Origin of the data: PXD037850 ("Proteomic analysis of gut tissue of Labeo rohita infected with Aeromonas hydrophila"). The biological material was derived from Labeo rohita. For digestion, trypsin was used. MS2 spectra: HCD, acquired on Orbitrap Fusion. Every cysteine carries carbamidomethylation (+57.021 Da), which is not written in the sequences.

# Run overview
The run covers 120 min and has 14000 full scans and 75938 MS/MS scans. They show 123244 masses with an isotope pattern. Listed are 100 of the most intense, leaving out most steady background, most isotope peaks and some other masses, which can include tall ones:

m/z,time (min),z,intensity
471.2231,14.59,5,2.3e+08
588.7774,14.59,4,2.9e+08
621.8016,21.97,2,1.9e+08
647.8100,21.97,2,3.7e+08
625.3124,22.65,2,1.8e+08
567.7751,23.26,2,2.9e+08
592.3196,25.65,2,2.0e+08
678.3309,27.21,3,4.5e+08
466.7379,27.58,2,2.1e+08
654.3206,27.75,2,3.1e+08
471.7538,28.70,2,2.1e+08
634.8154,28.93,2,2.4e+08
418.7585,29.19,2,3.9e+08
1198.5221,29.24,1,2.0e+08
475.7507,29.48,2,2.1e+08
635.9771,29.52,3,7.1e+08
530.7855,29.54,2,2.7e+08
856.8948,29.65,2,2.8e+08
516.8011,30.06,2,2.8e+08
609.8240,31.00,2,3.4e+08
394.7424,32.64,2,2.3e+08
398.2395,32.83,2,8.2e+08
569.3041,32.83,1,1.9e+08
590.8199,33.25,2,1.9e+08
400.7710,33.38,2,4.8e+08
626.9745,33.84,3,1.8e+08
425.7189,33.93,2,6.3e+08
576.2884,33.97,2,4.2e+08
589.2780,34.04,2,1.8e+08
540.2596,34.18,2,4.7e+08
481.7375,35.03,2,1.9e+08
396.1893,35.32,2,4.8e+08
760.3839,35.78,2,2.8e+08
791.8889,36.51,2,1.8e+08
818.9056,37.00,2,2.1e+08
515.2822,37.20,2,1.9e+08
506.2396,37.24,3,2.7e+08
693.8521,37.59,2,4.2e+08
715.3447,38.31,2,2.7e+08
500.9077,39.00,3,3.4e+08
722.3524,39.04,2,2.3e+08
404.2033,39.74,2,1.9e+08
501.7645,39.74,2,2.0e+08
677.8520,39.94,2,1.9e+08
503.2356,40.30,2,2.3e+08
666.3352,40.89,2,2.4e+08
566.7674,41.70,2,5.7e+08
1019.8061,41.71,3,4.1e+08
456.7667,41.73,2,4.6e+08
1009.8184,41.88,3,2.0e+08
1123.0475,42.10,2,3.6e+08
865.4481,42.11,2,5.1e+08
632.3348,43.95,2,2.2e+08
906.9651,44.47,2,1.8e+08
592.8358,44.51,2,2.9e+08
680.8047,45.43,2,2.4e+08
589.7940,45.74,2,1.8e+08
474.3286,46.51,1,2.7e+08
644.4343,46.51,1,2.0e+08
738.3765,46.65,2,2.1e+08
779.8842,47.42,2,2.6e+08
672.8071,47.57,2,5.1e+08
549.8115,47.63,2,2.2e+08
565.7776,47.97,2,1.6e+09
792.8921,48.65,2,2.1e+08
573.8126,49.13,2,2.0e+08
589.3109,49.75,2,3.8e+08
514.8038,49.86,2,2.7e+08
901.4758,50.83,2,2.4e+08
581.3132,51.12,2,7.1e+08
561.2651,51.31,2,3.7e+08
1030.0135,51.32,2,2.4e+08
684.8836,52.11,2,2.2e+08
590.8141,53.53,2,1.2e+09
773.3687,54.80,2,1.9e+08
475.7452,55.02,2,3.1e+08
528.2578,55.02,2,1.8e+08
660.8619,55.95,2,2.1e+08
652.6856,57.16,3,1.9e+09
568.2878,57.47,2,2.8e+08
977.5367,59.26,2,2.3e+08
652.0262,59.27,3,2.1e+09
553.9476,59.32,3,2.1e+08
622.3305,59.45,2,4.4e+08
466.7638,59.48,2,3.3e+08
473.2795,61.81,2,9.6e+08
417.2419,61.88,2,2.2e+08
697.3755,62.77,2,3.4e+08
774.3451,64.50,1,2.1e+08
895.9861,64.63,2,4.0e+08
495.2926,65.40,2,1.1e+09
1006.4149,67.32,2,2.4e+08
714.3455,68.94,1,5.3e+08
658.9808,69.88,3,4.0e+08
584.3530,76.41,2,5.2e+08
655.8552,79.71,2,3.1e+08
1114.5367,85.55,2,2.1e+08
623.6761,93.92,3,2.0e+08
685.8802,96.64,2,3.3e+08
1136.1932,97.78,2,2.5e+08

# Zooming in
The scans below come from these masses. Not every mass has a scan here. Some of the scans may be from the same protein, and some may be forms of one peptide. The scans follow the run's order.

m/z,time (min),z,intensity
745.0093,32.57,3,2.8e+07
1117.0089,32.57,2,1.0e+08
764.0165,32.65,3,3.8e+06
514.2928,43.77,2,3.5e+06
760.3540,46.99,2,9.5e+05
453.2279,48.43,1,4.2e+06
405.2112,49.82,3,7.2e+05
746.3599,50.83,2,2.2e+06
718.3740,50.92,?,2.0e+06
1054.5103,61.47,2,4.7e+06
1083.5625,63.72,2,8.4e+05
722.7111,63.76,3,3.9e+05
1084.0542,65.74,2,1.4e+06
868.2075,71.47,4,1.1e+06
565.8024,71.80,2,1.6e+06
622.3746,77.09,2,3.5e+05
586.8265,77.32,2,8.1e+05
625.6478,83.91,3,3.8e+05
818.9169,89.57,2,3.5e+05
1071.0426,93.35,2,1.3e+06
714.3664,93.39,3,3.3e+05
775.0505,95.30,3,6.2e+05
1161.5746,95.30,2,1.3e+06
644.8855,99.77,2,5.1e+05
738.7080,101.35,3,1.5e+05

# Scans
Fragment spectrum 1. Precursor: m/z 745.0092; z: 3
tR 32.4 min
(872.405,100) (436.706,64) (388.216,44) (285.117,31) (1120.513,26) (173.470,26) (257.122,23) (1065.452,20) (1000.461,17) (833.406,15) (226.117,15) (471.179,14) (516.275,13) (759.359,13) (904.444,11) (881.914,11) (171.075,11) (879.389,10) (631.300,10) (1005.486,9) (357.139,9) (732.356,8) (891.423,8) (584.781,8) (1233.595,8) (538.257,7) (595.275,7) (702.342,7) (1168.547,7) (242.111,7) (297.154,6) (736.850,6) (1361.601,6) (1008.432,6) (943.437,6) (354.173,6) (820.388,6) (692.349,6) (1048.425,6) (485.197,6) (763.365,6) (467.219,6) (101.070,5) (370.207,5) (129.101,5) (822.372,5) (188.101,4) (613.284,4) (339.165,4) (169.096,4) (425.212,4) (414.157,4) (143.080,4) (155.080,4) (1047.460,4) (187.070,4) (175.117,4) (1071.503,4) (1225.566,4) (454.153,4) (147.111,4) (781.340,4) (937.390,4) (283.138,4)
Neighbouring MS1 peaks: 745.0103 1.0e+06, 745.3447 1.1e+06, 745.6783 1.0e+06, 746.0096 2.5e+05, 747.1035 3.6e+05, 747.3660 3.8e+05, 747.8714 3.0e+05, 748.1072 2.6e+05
Annotated peaks:
  101.070 immonium Q
  129.101 y(1)-H2O
  147.111 y(1)
  169.096 b(2)
  283.138 y(5)++
  584.781 y(10)++
  613.284 y(11)++
  879.389 b(8)
  1008.432 b(9)
  1048.425 b(10)-NH3
  1065.452 b(10)
  1168.547 y(10)
  1225.566 y(11)
Likeliest peptide: APPSDWPQEGEIVFDGTEMK (0.90)
Further peaks fit a co-eluting peptide: AGQIDTATSQNVER, 2+, precursor 745.37. Ions: y(1) 175.117, b(3) 257.122, b(4) 370.207, y(6) 732.356, y(7) 833.406, y(8) 904.444, y(9) 1005.486, y(10) 1120.513, y(11) 1233.595

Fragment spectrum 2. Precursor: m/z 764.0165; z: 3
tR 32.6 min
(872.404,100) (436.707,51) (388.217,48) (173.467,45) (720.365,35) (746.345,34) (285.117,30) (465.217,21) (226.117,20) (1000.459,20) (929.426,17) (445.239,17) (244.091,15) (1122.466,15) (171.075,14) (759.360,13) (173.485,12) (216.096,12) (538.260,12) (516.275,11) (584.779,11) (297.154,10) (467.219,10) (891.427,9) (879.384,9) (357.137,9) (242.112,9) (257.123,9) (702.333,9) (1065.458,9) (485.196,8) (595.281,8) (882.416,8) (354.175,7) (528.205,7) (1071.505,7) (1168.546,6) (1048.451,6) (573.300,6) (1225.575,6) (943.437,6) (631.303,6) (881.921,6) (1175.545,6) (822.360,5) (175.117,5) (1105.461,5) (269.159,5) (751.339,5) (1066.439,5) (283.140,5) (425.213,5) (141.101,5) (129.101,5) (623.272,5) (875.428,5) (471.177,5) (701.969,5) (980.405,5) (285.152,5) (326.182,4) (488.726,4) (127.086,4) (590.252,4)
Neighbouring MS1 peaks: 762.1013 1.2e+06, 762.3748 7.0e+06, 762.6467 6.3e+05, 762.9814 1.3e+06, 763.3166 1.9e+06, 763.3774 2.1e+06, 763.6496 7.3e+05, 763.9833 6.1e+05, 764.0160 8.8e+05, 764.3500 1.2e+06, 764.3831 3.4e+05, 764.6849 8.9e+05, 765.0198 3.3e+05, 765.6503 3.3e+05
Annotated peaks: none made
Likeliest peptide: unassigned

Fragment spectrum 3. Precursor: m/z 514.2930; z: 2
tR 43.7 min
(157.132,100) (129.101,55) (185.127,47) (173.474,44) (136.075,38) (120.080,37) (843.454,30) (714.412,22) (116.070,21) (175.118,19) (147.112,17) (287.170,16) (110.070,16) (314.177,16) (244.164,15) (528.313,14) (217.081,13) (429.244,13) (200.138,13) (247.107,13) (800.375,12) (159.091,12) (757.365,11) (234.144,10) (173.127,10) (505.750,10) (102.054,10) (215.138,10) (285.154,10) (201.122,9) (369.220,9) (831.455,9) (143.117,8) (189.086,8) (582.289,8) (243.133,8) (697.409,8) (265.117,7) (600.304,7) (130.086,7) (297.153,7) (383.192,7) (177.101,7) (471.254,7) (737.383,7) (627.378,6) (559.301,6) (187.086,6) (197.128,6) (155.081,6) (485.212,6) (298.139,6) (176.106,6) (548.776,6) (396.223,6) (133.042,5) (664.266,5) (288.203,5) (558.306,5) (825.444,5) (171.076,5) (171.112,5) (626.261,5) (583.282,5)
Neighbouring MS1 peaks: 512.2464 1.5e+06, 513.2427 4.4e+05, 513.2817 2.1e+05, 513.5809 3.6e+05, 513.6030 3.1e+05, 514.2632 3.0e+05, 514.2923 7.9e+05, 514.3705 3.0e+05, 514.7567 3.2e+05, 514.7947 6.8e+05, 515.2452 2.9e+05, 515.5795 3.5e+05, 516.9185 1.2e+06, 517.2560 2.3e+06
Annotated peaks:
  102.054 immonium E
  116.070 y(1)
  157.132 a(2)
  185.127 b(2)
  244.164 y(2)
  285.154 int. VNA
  383.192 b(4)-H2O
  429.244 y(4)
  528.313 y(5)
  627.378 y(6)
  714.412 y(7)
  825.444 y(8)-H2O
  843.454 y(8)
Likeliest peptide: ALESVVNAKP (0.99)

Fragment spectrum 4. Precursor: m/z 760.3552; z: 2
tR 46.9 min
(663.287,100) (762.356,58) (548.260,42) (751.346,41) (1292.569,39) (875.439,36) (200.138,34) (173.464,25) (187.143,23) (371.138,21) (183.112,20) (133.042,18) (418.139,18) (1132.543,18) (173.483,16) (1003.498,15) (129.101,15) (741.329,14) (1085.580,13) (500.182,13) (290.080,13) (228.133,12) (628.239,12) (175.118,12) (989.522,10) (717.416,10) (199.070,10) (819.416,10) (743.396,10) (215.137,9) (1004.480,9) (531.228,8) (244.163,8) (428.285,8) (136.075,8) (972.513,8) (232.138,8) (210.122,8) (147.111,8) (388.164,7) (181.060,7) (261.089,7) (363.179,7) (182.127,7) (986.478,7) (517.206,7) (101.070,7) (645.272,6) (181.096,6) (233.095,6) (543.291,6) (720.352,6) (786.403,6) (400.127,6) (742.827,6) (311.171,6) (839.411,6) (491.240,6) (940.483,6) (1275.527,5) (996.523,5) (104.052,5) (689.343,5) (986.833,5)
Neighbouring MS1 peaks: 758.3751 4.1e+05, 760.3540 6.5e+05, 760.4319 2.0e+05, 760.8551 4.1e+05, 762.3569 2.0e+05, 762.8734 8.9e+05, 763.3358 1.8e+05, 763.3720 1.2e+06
Annotated peaks: none made
Likeliest peptide: unknown

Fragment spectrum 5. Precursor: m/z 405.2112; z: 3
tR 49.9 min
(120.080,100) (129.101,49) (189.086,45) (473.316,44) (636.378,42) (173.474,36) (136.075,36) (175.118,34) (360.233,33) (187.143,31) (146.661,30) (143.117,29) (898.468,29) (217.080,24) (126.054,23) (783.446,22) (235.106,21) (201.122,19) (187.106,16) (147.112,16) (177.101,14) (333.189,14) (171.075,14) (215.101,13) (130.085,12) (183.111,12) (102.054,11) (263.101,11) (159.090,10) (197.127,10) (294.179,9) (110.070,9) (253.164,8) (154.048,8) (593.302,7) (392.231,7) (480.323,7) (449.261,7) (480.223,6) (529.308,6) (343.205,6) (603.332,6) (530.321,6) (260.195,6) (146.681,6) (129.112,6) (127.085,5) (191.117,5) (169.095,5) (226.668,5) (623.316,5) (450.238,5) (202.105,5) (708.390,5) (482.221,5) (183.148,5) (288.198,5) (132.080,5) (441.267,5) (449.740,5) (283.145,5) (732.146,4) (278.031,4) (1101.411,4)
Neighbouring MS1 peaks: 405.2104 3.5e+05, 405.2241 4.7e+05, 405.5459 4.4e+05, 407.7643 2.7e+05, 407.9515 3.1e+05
Annotated peaks:
  102.054 immonium E
  120.080 immonium F
  129.112 immonium R
  136.075 immonium Y
  175.118 y(1)
  187.106 int. VD-CO
  189.086 a(2)
  215.101 int. VD
  217.080 b(2)
  235.106 int. DF-CO
  263.101 int. DF
  343.205 y(3)-NH3
  360.233 y(3)
  449.740 y(7)++
  450.238 y(7)++ 13C
  473.316 y(4)
  636.378 y(5)
  783.446 y(6)
  898.468 y(7)
Likeliest peptide: SEVDFYLGKR (0.99)

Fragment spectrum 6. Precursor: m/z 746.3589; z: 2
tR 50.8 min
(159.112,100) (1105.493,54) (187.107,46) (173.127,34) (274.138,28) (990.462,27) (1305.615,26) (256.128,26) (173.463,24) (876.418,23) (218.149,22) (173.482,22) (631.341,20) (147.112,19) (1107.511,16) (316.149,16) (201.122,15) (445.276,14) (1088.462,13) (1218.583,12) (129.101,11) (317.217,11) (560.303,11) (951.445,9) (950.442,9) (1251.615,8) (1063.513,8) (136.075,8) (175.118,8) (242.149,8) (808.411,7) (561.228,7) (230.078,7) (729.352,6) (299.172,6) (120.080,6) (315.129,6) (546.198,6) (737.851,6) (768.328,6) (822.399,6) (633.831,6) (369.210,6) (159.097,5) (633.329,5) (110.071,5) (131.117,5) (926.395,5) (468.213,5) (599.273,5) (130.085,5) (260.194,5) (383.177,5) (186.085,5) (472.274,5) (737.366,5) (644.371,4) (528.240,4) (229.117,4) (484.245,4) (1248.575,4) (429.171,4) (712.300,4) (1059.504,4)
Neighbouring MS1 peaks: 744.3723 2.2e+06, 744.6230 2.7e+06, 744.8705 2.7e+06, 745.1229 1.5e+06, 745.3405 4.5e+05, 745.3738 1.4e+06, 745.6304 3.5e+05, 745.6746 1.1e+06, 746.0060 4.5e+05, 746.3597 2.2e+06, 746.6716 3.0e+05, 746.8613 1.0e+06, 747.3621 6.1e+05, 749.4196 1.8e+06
Annotated peaks:
  129.101 y(1)-H2O
  130.085 y(1)-NH3
  147.112 y(1)
  159.112 a(2)
  186.085 int. NA
  187.107 b(2)
  201.122 y(2)-NH3
  218.149 y(2)
  229.117 int. LD
  230.078 int. DN
  256.128 b(3)-H2O
  274.138 b(3)
  299.172 int. QVA
  315.129 int. ADQ
  316.149 int. SLD
  317.217 y(3)
  369.210 b(4)-H2O
  429.171 int. NADQ
  445.276 y(4)
  484.245 b(5)-H2O
  560.303 y(5)
  599.273 b(6)-NH3
  631.341 y(6)
  737.851 precursor-NH3++
  876.418 y(8)
  990.462 y(9)
  1088.462 y(10)-NH3
  1105.493 y(10)
  1218.583 y(11)
  1305.615 y(12)
Likeliest peptide: SVSLDNMNADQVAK (0.99)

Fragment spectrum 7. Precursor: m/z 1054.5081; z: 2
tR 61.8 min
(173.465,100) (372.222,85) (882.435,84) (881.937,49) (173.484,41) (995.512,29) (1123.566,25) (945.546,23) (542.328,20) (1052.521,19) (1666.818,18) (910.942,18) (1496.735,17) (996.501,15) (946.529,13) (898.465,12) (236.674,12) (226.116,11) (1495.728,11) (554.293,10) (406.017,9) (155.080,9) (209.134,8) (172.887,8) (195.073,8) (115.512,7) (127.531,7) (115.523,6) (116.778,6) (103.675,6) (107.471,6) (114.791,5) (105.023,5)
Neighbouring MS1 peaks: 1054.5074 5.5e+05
Annotated peaks: none made
Likeliest peptide: no reliable match

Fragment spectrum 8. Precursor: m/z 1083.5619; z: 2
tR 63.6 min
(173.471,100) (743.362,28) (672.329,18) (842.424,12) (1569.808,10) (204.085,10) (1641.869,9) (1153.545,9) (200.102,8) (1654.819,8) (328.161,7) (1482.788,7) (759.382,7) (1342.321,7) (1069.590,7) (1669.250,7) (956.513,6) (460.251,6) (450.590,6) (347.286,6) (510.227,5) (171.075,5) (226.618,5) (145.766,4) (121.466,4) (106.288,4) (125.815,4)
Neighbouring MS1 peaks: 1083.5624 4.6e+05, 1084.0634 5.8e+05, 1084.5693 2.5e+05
Annotated peaks:
  200.102 b(3)
  328.161 b(4)
  460.251 y(4)
  510.227 b(6)-NH3
  672.329 y(6)
  743.362 y(7)
  842.424 y(8)
Likeliest peptide: AGAQQAASENGIIIVAPDTSPR (0.90)

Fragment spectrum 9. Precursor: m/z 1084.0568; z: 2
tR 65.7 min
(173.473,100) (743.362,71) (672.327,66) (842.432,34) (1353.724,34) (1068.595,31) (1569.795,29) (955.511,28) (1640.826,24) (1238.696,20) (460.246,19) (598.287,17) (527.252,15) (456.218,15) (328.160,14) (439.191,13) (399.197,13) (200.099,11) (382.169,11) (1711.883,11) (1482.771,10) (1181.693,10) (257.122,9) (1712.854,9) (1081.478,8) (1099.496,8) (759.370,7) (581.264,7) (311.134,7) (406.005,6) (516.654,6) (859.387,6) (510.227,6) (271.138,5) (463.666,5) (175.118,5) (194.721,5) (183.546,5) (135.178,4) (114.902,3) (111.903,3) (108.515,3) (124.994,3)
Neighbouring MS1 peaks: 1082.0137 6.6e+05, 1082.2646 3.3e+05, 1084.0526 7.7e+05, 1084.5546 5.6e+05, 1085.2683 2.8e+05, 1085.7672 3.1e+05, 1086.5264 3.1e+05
Against scan 8, this peptide measures about 0.99 Da heavier. The peaks in common include that scan's b(3), b(4), y(4), y(6), y(7) and y(8).
Annotated peaks:
  175.118 y(1)
  200.099 b(3)
  257.122 int. QQ
  271.138 int. QAA
  311.134 b(4)-NH3
  328.160 b(4)
  399.197 int. AQQA
  439.191 b(5)-NH3
  456.218 b(5)
  460.246 y(4)
  510.227 b(6)-NH3
  527.252 b(6)
  581.264 b(7)-NH3
  598.287 b(7)
  672.327 y(6)
  743.362 y(7)
  842.432 y(8)
  955.511 y(9)
  1068.595 y(10)
  1081.478 b(12)-H2O
  1099.496 b(12)
  1181.693 y(11)
  1238.696 y(12)
  1353.724 y(13)
  1482.771 y(14)
  1569.795 y(15)
  1640.826 y(16)
  1711.883 y(17)
Likeliest peptide: AGAQQAASEN(+0.98)GIIIVAPDTSPR (0.99)

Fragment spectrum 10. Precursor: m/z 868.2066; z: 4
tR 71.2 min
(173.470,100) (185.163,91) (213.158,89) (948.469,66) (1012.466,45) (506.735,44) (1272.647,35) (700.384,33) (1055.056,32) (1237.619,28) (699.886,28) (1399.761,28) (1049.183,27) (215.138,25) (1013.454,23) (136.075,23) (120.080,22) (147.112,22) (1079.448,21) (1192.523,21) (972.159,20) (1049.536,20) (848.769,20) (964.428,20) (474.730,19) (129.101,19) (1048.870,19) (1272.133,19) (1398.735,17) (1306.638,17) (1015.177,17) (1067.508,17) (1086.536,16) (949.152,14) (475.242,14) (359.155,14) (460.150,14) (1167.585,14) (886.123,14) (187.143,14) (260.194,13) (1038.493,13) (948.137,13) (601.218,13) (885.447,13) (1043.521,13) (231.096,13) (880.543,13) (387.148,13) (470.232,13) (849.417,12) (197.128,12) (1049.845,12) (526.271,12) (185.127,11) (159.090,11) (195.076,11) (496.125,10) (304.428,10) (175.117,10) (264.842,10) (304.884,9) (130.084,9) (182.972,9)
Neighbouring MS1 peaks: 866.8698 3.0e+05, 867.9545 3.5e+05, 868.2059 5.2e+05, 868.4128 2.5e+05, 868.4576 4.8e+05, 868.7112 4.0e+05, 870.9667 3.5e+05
Annotated peaks: none made
Likeliest peptide: none found

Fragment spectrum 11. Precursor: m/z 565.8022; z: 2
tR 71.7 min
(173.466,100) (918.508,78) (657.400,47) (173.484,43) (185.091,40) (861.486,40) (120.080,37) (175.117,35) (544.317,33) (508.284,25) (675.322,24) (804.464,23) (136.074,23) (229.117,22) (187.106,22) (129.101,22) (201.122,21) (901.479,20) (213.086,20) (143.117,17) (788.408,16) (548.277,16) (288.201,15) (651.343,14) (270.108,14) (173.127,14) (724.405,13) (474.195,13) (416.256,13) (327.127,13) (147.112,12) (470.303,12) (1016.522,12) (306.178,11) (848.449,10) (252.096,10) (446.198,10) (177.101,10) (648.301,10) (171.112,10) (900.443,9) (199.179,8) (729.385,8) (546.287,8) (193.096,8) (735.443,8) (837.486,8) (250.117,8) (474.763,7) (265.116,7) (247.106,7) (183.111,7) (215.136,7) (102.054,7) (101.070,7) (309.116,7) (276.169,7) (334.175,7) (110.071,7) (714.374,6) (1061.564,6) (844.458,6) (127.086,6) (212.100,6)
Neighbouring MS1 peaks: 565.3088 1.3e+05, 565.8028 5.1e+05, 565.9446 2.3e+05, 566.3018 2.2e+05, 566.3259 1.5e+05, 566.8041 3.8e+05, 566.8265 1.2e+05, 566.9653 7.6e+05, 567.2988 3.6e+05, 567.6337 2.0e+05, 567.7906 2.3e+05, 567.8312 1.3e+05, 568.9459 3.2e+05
Annotated peaks:
  101.070 immonium Q
  120.080 immonium F
  175.117 y(1)
  185.091 a(2)
  212.100 int. PGG
  213.086 b(2)
  252.096 b(3)-H2O
  270.108 b(3)
  288.201 y(2)
  309.116 b(4)-H2O
  327.127 b(4)
  416.256 y(3)
  446.198 a(5)
  474.195 b(5)
  508.284 y(9)++
  544.317 y(4)
  657.400 y(5)
  804.464 y(6)
  844.458 y(7)-NH3
  861.486 y(7)
  901.479 y(8)-NH3
  918.508 y(8)
Likeliest peptide: DPGGFLQQLR (0.99)

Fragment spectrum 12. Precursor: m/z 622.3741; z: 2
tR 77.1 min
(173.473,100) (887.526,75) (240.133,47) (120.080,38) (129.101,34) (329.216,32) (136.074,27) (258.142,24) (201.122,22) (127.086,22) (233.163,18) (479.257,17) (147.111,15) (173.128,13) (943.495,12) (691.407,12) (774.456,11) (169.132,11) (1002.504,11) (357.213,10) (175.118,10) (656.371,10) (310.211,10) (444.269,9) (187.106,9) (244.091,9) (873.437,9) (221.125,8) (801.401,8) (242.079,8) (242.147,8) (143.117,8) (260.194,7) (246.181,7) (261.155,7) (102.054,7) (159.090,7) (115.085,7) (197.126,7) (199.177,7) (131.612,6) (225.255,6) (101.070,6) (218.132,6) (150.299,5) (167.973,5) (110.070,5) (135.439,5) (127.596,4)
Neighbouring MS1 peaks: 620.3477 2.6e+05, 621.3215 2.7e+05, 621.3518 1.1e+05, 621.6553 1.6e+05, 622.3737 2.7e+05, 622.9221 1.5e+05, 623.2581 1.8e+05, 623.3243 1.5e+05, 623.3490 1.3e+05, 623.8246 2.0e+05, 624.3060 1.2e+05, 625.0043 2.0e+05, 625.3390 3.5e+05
Annotated peaks:
  120.080 immonium F
  129.101 y(1)-H2O
  147.111 y(1)
  173.128 a(2)
  201.122 b(2)
  240.133 b(3)-H2O
  258.142 b(3)
  261.155 y(2)
  310.211 int. PVL
  329.216 a(4)
  357.213 b(4)
  444.269 y(8)++
  479.257 y(4)
  691.407 y(6)
  887.526 y(8)
Likeliest peptide: LSGVPVLVFANK (0.99)

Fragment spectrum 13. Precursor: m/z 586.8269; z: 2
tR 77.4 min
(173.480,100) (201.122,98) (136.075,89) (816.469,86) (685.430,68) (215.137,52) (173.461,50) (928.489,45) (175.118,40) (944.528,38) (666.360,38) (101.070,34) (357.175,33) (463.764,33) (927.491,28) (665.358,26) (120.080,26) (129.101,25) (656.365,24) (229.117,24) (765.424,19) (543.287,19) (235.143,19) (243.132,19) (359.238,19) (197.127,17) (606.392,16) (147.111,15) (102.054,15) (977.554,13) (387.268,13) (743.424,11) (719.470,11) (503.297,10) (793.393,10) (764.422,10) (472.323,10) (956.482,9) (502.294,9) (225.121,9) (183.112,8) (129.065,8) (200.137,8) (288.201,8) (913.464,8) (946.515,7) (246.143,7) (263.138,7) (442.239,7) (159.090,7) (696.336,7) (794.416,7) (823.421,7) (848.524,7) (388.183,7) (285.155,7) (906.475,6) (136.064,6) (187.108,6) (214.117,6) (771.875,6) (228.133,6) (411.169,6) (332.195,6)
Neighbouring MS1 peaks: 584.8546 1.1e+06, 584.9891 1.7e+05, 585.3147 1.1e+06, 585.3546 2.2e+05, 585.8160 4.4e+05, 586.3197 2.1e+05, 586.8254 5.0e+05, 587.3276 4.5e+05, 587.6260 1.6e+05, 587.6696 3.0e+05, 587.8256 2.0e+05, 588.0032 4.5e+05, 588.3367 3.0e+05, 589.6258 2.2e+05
Annotated peaks:
  101.070 immonium Q
  175.118 y(1)
  201.122 a(2)
  229.117 b(2)
  288.201 y(2)
  357.175 b(3)
  359.238 y(3)
  472.323 y(4)
  685.430 y(6)
  816.469 y(7)
  944.528 y(8)
Likeliest peptide: DLQMVNIALR (0.99)

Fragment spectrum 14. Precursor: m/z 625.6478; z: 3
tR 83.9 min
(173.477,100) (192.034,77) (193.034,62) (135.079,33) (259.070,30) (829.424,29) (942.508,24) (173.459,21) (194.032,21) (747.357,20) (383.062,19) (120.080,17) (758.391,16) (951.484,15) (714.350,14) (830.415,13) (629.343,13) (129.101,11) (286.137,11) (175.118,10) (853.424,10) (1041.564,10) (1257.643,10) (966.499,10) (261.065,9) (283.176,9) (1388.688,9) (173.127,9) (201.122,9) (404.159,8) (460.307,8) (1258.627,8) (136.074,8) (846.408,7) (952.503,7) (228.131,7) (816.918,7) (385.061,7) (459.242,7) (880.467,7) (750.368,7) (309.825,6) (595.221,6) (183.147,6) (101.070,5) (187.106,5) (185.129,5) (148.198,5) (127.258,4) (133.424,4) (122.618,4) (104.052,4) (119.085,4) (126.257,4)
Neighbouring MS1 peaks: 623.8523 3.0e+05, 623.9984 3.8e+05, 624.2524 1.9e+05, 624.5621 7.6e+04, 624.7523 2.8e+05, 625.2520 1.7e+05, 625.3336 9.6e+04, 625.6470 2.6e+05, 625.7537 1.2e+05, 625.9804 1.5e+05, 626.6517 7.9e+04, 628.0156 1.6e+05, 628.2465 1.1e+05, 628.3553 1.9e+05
Annotated peaks:
  101.070 immonium Q
  104.052 immonium M
  120.080 immonium F
  175.118 y(1)
  228.131 b(3)
  459.242 y(3)
  629.343 y(5)
  750.368 y(13)-NH3++
  758.391 y(6)
  829.424 y(7)
  942.508 y(8)
  1041.564 y(9)
  1257.643 y(11)
  1388.688 y(12)
Likeliest peptide: IGGMQMDTVLAEGLHFR (0.99)

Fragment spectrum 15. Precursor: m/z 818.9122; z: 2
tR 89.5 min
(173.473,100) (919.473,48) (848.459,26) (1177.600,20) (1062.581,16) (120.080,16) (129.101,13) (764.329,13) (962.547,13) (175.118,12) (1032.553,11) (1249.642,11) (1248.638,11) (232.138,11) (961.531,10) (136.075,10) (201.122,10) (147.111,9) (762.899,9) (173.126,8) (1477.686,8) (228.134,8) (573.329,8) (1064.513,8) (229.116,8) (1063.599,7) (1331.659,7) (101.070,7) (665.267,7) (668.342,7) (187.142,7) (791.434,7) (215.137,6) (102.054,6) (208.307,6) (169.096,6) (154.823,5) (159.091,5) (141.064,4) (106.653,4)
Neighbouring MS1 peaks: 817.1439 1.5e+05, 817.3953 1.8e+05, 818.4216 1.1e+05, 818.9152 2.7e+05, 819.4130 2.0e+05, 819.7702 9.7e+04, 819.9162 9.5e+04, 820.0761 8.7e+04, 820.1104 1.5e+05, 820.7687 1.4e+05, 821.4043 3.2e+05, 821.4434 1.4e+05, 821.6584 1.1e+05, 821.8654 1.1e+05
Annotated peaks:
  101.070 immonium Q
  102.054 immonium E
  120.080 immonium F
  141.064 b(2)-H2O
  175.118 y(1)
  232.138 y(2)
  573.329 y(5)
  848.459 y(7)
  961.531 y(8)
  1062.581 y(9)
  1177.600 y(10)
  1248.638 y(11)
  1249.642 y(11) 13C
  1331.659 y(12)-H2O
Likeliest peptide: ASETADTLFQEVLGR (0.99)

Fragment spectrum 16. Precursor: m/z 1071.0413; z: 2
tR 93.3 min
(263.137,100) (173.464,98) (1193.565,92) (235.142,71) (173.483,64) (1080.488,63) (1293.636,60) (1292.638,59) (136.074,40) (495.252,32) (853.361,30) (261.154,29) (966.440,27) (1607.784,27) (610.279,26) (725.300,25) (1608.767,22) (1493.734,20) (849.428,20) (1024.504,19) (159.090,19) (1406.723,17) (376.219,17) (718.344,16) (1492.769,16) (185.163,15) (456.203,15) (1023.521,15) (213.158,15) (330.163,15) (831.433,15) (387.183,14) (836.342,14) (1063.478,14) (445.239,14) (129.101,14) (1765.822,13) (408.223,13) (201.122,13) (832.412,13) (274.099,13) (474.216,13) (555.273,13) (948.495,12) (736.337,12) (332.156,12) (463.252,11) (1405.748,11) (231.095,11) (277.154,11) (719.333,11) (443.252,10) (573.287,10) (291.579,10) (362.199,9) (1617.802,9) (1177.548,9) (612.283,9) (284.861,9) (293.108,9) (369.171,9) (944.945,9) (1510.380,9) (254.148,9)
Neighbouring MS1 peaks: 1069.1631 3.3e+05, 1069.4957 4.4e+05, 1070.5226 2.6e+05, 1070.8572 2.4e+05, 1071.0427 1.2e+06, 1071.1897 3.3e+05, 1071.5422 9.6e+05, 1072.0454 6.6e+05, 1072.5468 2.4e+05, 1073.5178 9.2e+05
Annotated peaks:
  129.101 y(1)-H2O
  136.074 immonium Y
  185.163 int. LV-CO
  201.122 int. LS
  213.158 int. LV
  235.142 a(2)
  261.154 y(2)
  263.137 b(2)
  274.099 int. SAD
  277.154 int. YL
  376.219 b(3)
  387.183 int. LSAD
  408.223 y(3)
  445.239 b(4)-H2O
  463.252 b(4)
  495.252 y(4)
  610.279 y(5)
  718.344 b(7)-H2O
  725.300 y(6)
  736.337 b(7)
  836.342 y(7)-NH3
  849.428 b(8)
  853.361 y(7)
  948.495 b(9)
  966.440 y(8)
  1080.488 y(9)
  1193.565 y(10)
  1292.638 y(11)
  1293.636 y(11) 13C
  1492.769 y(13)
  1607.784 y(14)
Likeliest peptide: VYLSADSLVLNLQDDSFNK (0.99)

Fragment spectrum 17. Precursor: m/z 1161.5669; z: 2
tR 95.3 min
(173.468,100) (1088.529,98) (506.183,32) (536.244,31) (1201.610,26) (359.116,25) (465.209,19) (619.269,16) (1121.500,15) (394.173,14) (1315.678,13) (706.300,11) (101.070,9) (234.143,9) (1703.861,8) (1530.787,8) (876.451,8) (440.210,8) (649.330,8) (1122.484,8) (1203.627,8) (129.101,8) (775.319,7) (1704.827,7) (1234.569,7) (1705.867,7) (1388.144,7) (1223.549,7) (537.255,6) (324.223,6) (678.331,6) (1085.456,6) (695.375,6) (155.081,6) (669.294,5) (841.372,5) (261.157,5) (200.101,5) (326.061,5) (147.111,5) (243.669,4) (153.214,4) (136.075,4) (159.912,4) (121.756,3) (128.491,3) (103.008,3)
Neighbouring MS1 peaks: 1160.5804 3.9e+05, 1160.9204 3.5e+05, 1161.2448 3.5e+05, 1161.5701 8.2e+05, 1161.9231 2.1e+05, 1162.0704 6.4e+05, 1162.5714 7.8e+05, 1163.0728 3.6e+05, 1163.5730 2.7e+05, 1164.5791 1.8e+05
Annotated peaks:
  101.070 immonium Q
  129.101 y(1)-H2O
  147.111 y(1)
  234.143 y(2)
  261.157 int. FL
  324.223 int. LLP
  359.116 b(3)
  394.173 y(3)
  440.210 int. LPDN
  465.209 y(4)
  506.183 b(4)
  536.244 y(5)
  619.269 b(5)
  649.330 y(6)
  706.300 b(6)
  775.319 b(7)-H2O
  876.451 y(8)
  1088.529 y(10)
  1121.500 b(10)
  1201.610 y(11)
  1703.861 y(16)
Likeliest peptide: DDQFLSSSQLLPDNLIAACSK (0.99)

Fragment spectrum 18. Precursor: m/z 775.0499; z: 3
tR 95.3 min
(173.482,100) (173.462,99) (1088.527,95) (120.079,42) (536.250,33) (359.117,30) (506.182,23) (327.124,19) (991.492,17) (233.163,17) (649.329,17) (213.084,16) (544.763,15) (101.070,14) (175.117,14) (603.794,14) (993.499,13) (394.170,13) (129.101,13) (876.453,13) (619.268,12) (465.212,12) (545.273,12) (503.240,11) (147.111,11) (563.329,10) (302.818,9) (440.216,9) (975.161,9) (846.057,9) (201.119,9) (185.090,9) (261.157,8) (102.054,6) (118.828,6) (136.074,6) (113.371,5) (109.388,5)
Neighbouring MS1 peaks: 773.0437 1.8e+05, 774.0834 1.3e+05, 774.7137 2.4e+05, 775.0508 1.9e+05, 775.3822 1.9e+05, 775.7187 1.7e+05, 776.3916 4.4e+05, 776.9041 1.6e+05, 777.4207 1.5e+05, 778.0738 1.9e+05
Annotated peaks:
  101.070 immonium Q
  120.079 immonium F
  129.101 y(1)-H2O
  147.111 y(1)
  185.090 int. PD-CO
  213.084 int. PD
  233.163 int. FL-CO
  261.157 int. FL
  327.124 int. PDN
  359.117 b(3)
  394.170 y(3)
  465.212 y(4)
  506.182 b(4)
  536.250 y(5)
  544.763 y(10)++
  619.268 b(5)
  649.329 y(6)
  876.453 y(8)
  991.492 y(9)
  1088.527 y(10)
Likeliest peptide: DDQFLSSSQLLPDNLIAACSK picked at isotope +1 (0.99)

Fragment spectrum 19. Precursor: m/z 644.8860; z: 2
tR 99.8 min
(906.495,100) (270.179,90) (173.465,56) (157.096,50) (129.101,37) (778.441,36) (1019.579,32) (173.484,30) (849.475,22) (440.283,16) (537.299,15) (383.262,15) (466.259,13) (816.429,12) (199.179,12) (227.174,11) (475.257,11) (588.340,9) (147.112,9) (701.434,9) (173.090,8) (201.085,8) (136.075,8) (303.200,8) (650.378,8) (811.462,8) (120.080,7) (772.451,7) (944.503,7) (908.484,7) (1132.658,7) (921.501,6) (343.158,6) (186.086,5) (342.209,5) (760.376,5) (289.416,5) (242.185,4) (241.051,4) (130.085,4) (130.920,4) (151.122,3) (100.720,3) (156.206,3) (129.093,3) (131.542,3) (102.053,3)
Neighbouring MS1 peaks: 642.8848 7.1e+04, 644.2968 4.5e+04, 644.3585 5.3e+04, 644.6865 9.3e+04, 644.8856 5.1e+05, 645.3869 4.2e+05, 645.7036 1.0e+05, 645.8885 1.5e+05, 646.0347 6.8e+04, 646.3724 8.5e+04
Annotated peaks:
  129.101 a(1)
  130.085 y(1)-NH3
  136.075 immonium Y
  147.112 y(1)
  157.096 b(1)
  186.086 int. GAG
  199.179 int. LI-CO
  227.174 int. LI
  242.185 a(2)
  270.179 b(2)
  303.200 y(3)
  383.262 b(3)
  440.283 b(4)
  466.259 y(4)
  537.299 y(5)
  650.378 y(6)
  778.441 y(8)
  849.475 y(9)
  906.495 y(10)
  1019.579 y(11)
  1132.658 y(12)
Likeliest peptide: (+43.01)-LLIGAGALAYGVK (0.90)

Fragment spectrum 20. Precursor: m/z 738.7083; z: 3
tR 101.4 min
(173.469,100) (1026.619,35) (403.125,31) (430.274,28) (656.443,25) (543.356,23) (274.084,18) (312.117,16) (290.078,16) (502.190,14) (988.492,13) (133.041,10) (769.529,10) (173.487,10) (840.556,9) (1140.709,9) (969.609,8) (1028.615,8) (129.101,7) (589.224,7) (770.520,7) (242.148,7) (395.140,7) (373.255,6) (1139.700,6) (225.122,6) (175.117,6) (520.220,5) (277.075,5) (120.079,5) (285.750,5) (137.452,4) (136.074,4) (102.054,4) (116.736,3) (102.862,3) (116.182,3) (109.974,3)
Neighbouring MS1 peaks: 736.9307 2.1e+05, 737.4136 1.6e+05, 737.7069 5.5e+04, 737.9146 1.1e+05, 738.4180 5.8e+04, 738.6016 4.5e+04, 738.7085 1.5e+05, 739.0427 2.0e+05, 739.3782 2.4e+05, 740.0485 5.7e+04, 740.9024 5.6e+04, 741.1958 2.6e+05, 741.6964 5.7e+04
Annotated peaks:
  102.054 immonium E
  133.041 immonium C(cam)
  175.117 y(1)
  242.148 int. QI
  274.084 b(2)
  290.078 int. CE
  373.255 y(3)
  403.125 b(3)
  430.274 y(4)
  502.190 b(4)
  543.356 y(5)
  589.224 b(5)
  656.443 y(6)
  769.529 y(7)
  840.556 y(8)
  969.609 y(9)
  1026.619 y(10)
  1139.700 y(11)
  1140.709 y(11) 13C
Likeliest peptide: (+42.01)-ACEVSQDDQIGEALLIGVVR (0.99)

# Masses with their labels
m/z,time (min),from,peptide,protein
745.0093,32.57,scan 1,APPSDWPQEGEIVFDGTEMK,ATP-binding cassette sub-family C member 5 (A0A498ND13)
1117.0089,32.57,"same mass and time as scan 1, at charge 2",APPSDWPQEGEIVFDGTEMK,ATP-binding cassette sub-family C member 5 (A0A498ND13)
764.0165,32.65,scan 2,unknown,-
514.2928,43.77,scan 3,ALESVVNAKP,NADH dehydrogenase [ubiquinone] 1 alpha subcomplex subunit 2 (A0ABQ8LKW0)
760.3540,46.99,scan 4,unknown,-
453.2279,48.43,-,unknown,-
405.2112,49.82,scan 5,SEVDFYLGKR,ATP-binding cassette sub-family C member 5 (A0A498ND13)
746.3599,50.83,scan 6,SVSLDNMNADQVAK,NADH dehydrogenase [ubiquinone] 1 alpha subcomplex subunit 2 (A0ABQ8LKW0)
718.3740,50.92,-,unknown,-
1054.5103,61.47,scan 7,unknown,-
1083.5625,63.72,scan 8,AGAQQAASENGIIIVAPDTSPR,S-formylglutathione hydrolase (A0ABQ8MCN9)
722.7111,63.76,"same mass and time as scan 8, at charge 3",AGAQQAASENGIIIVAPDTSPR,S-formylglutathione hydrolase (A0ABQ8MCN9)
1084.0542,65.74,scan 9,AGAQQAASEN(+0.98)GIIIVAPDTSPR,S-formylglutathione hydrolase (A0ABQ8MCN9)
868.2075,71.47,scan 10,unknown,-
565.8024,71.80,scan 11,DPGGFLQQLR,Prohibitin-2 (A0ABQ8MX05)
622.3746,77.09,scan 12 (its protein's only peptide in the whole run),LSGVPVLVFANK,ADP-ribosylation factor-like protein 3 (A0ABQ8M6Z3) (rests on one peptide)
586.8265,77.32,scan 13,DLQMVNIALR,Prohibitin-2 (A0ABQ8MX05)
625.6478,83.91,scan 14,IGGMQMDTVLAEGLHFR,Prohibitin-2 (A0ABQ8MX05)
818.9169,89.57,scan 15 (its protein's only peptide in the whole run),ASETADTLFQEVLGR,Exocyst complex component 2 (A0A498N335) (rests on one peptide)
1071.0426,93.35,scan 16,VYLSADSLVLNLQDDSFNK,a variant or close relative of Prohibitin-2 (A0ABQ8MX05)
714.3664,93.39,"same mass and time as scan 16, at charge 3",VYLSADSLVLNLQDDSFNK,a variant or close relative of Prohibitin-2 (A0ABQ8MX05)
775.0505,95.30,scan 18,DDQFLSSSQLLPDNLIAACSK picked at isotope +1,S-formylglutathione hydrolase (A0ABQ8MCN9)
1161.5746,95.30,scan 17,DDQFLSSSQLLPDNLIAACSK,S-formylglutathione hydrolase (A0ABQ8MCN9)
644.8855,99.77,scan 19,(+43.01)-LLIGAGALAYGVK,Prohibitin-2 (A0ABQ8MX05)
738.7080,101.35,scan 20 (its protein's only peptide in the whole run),(+42.01)-ACEVSQDDQIGEALLIGVVR,Apoptosis regulator BAX-like protein (A0A498NIW0) (rests on one peptide)

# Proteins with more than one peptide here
- Scans 1 and 5: 2 peptides of ATP-binding cassette sub-family C member 5 (ROHU_017918, A0A498ND13). These scans cover residues 434-443 and 1600-1619 of its 1855 residues.
- Scans 3 and 6: 2 peptides of NADH dehydrogenase [ubiquinone] 1 alpha subcomplex subunit 2 (H4Q32_018993, A0ABQ8LKW0). These scans cover residues 76-99 of its 99 residues.
- Scans 8, 9, 17 and 18: 2 peptides of S-formylglutathione hydrolase (H4Q32_008259, A0ABQ8MCN9). These scans cover residues 111-132 and 242-262 of its 299 residues.
- Scans 11, 13, 14, 16 and 19: 5 peptides of Prohibitin-2 (H4Q32_003832, A0ABQ8MX05) or of its close relatives.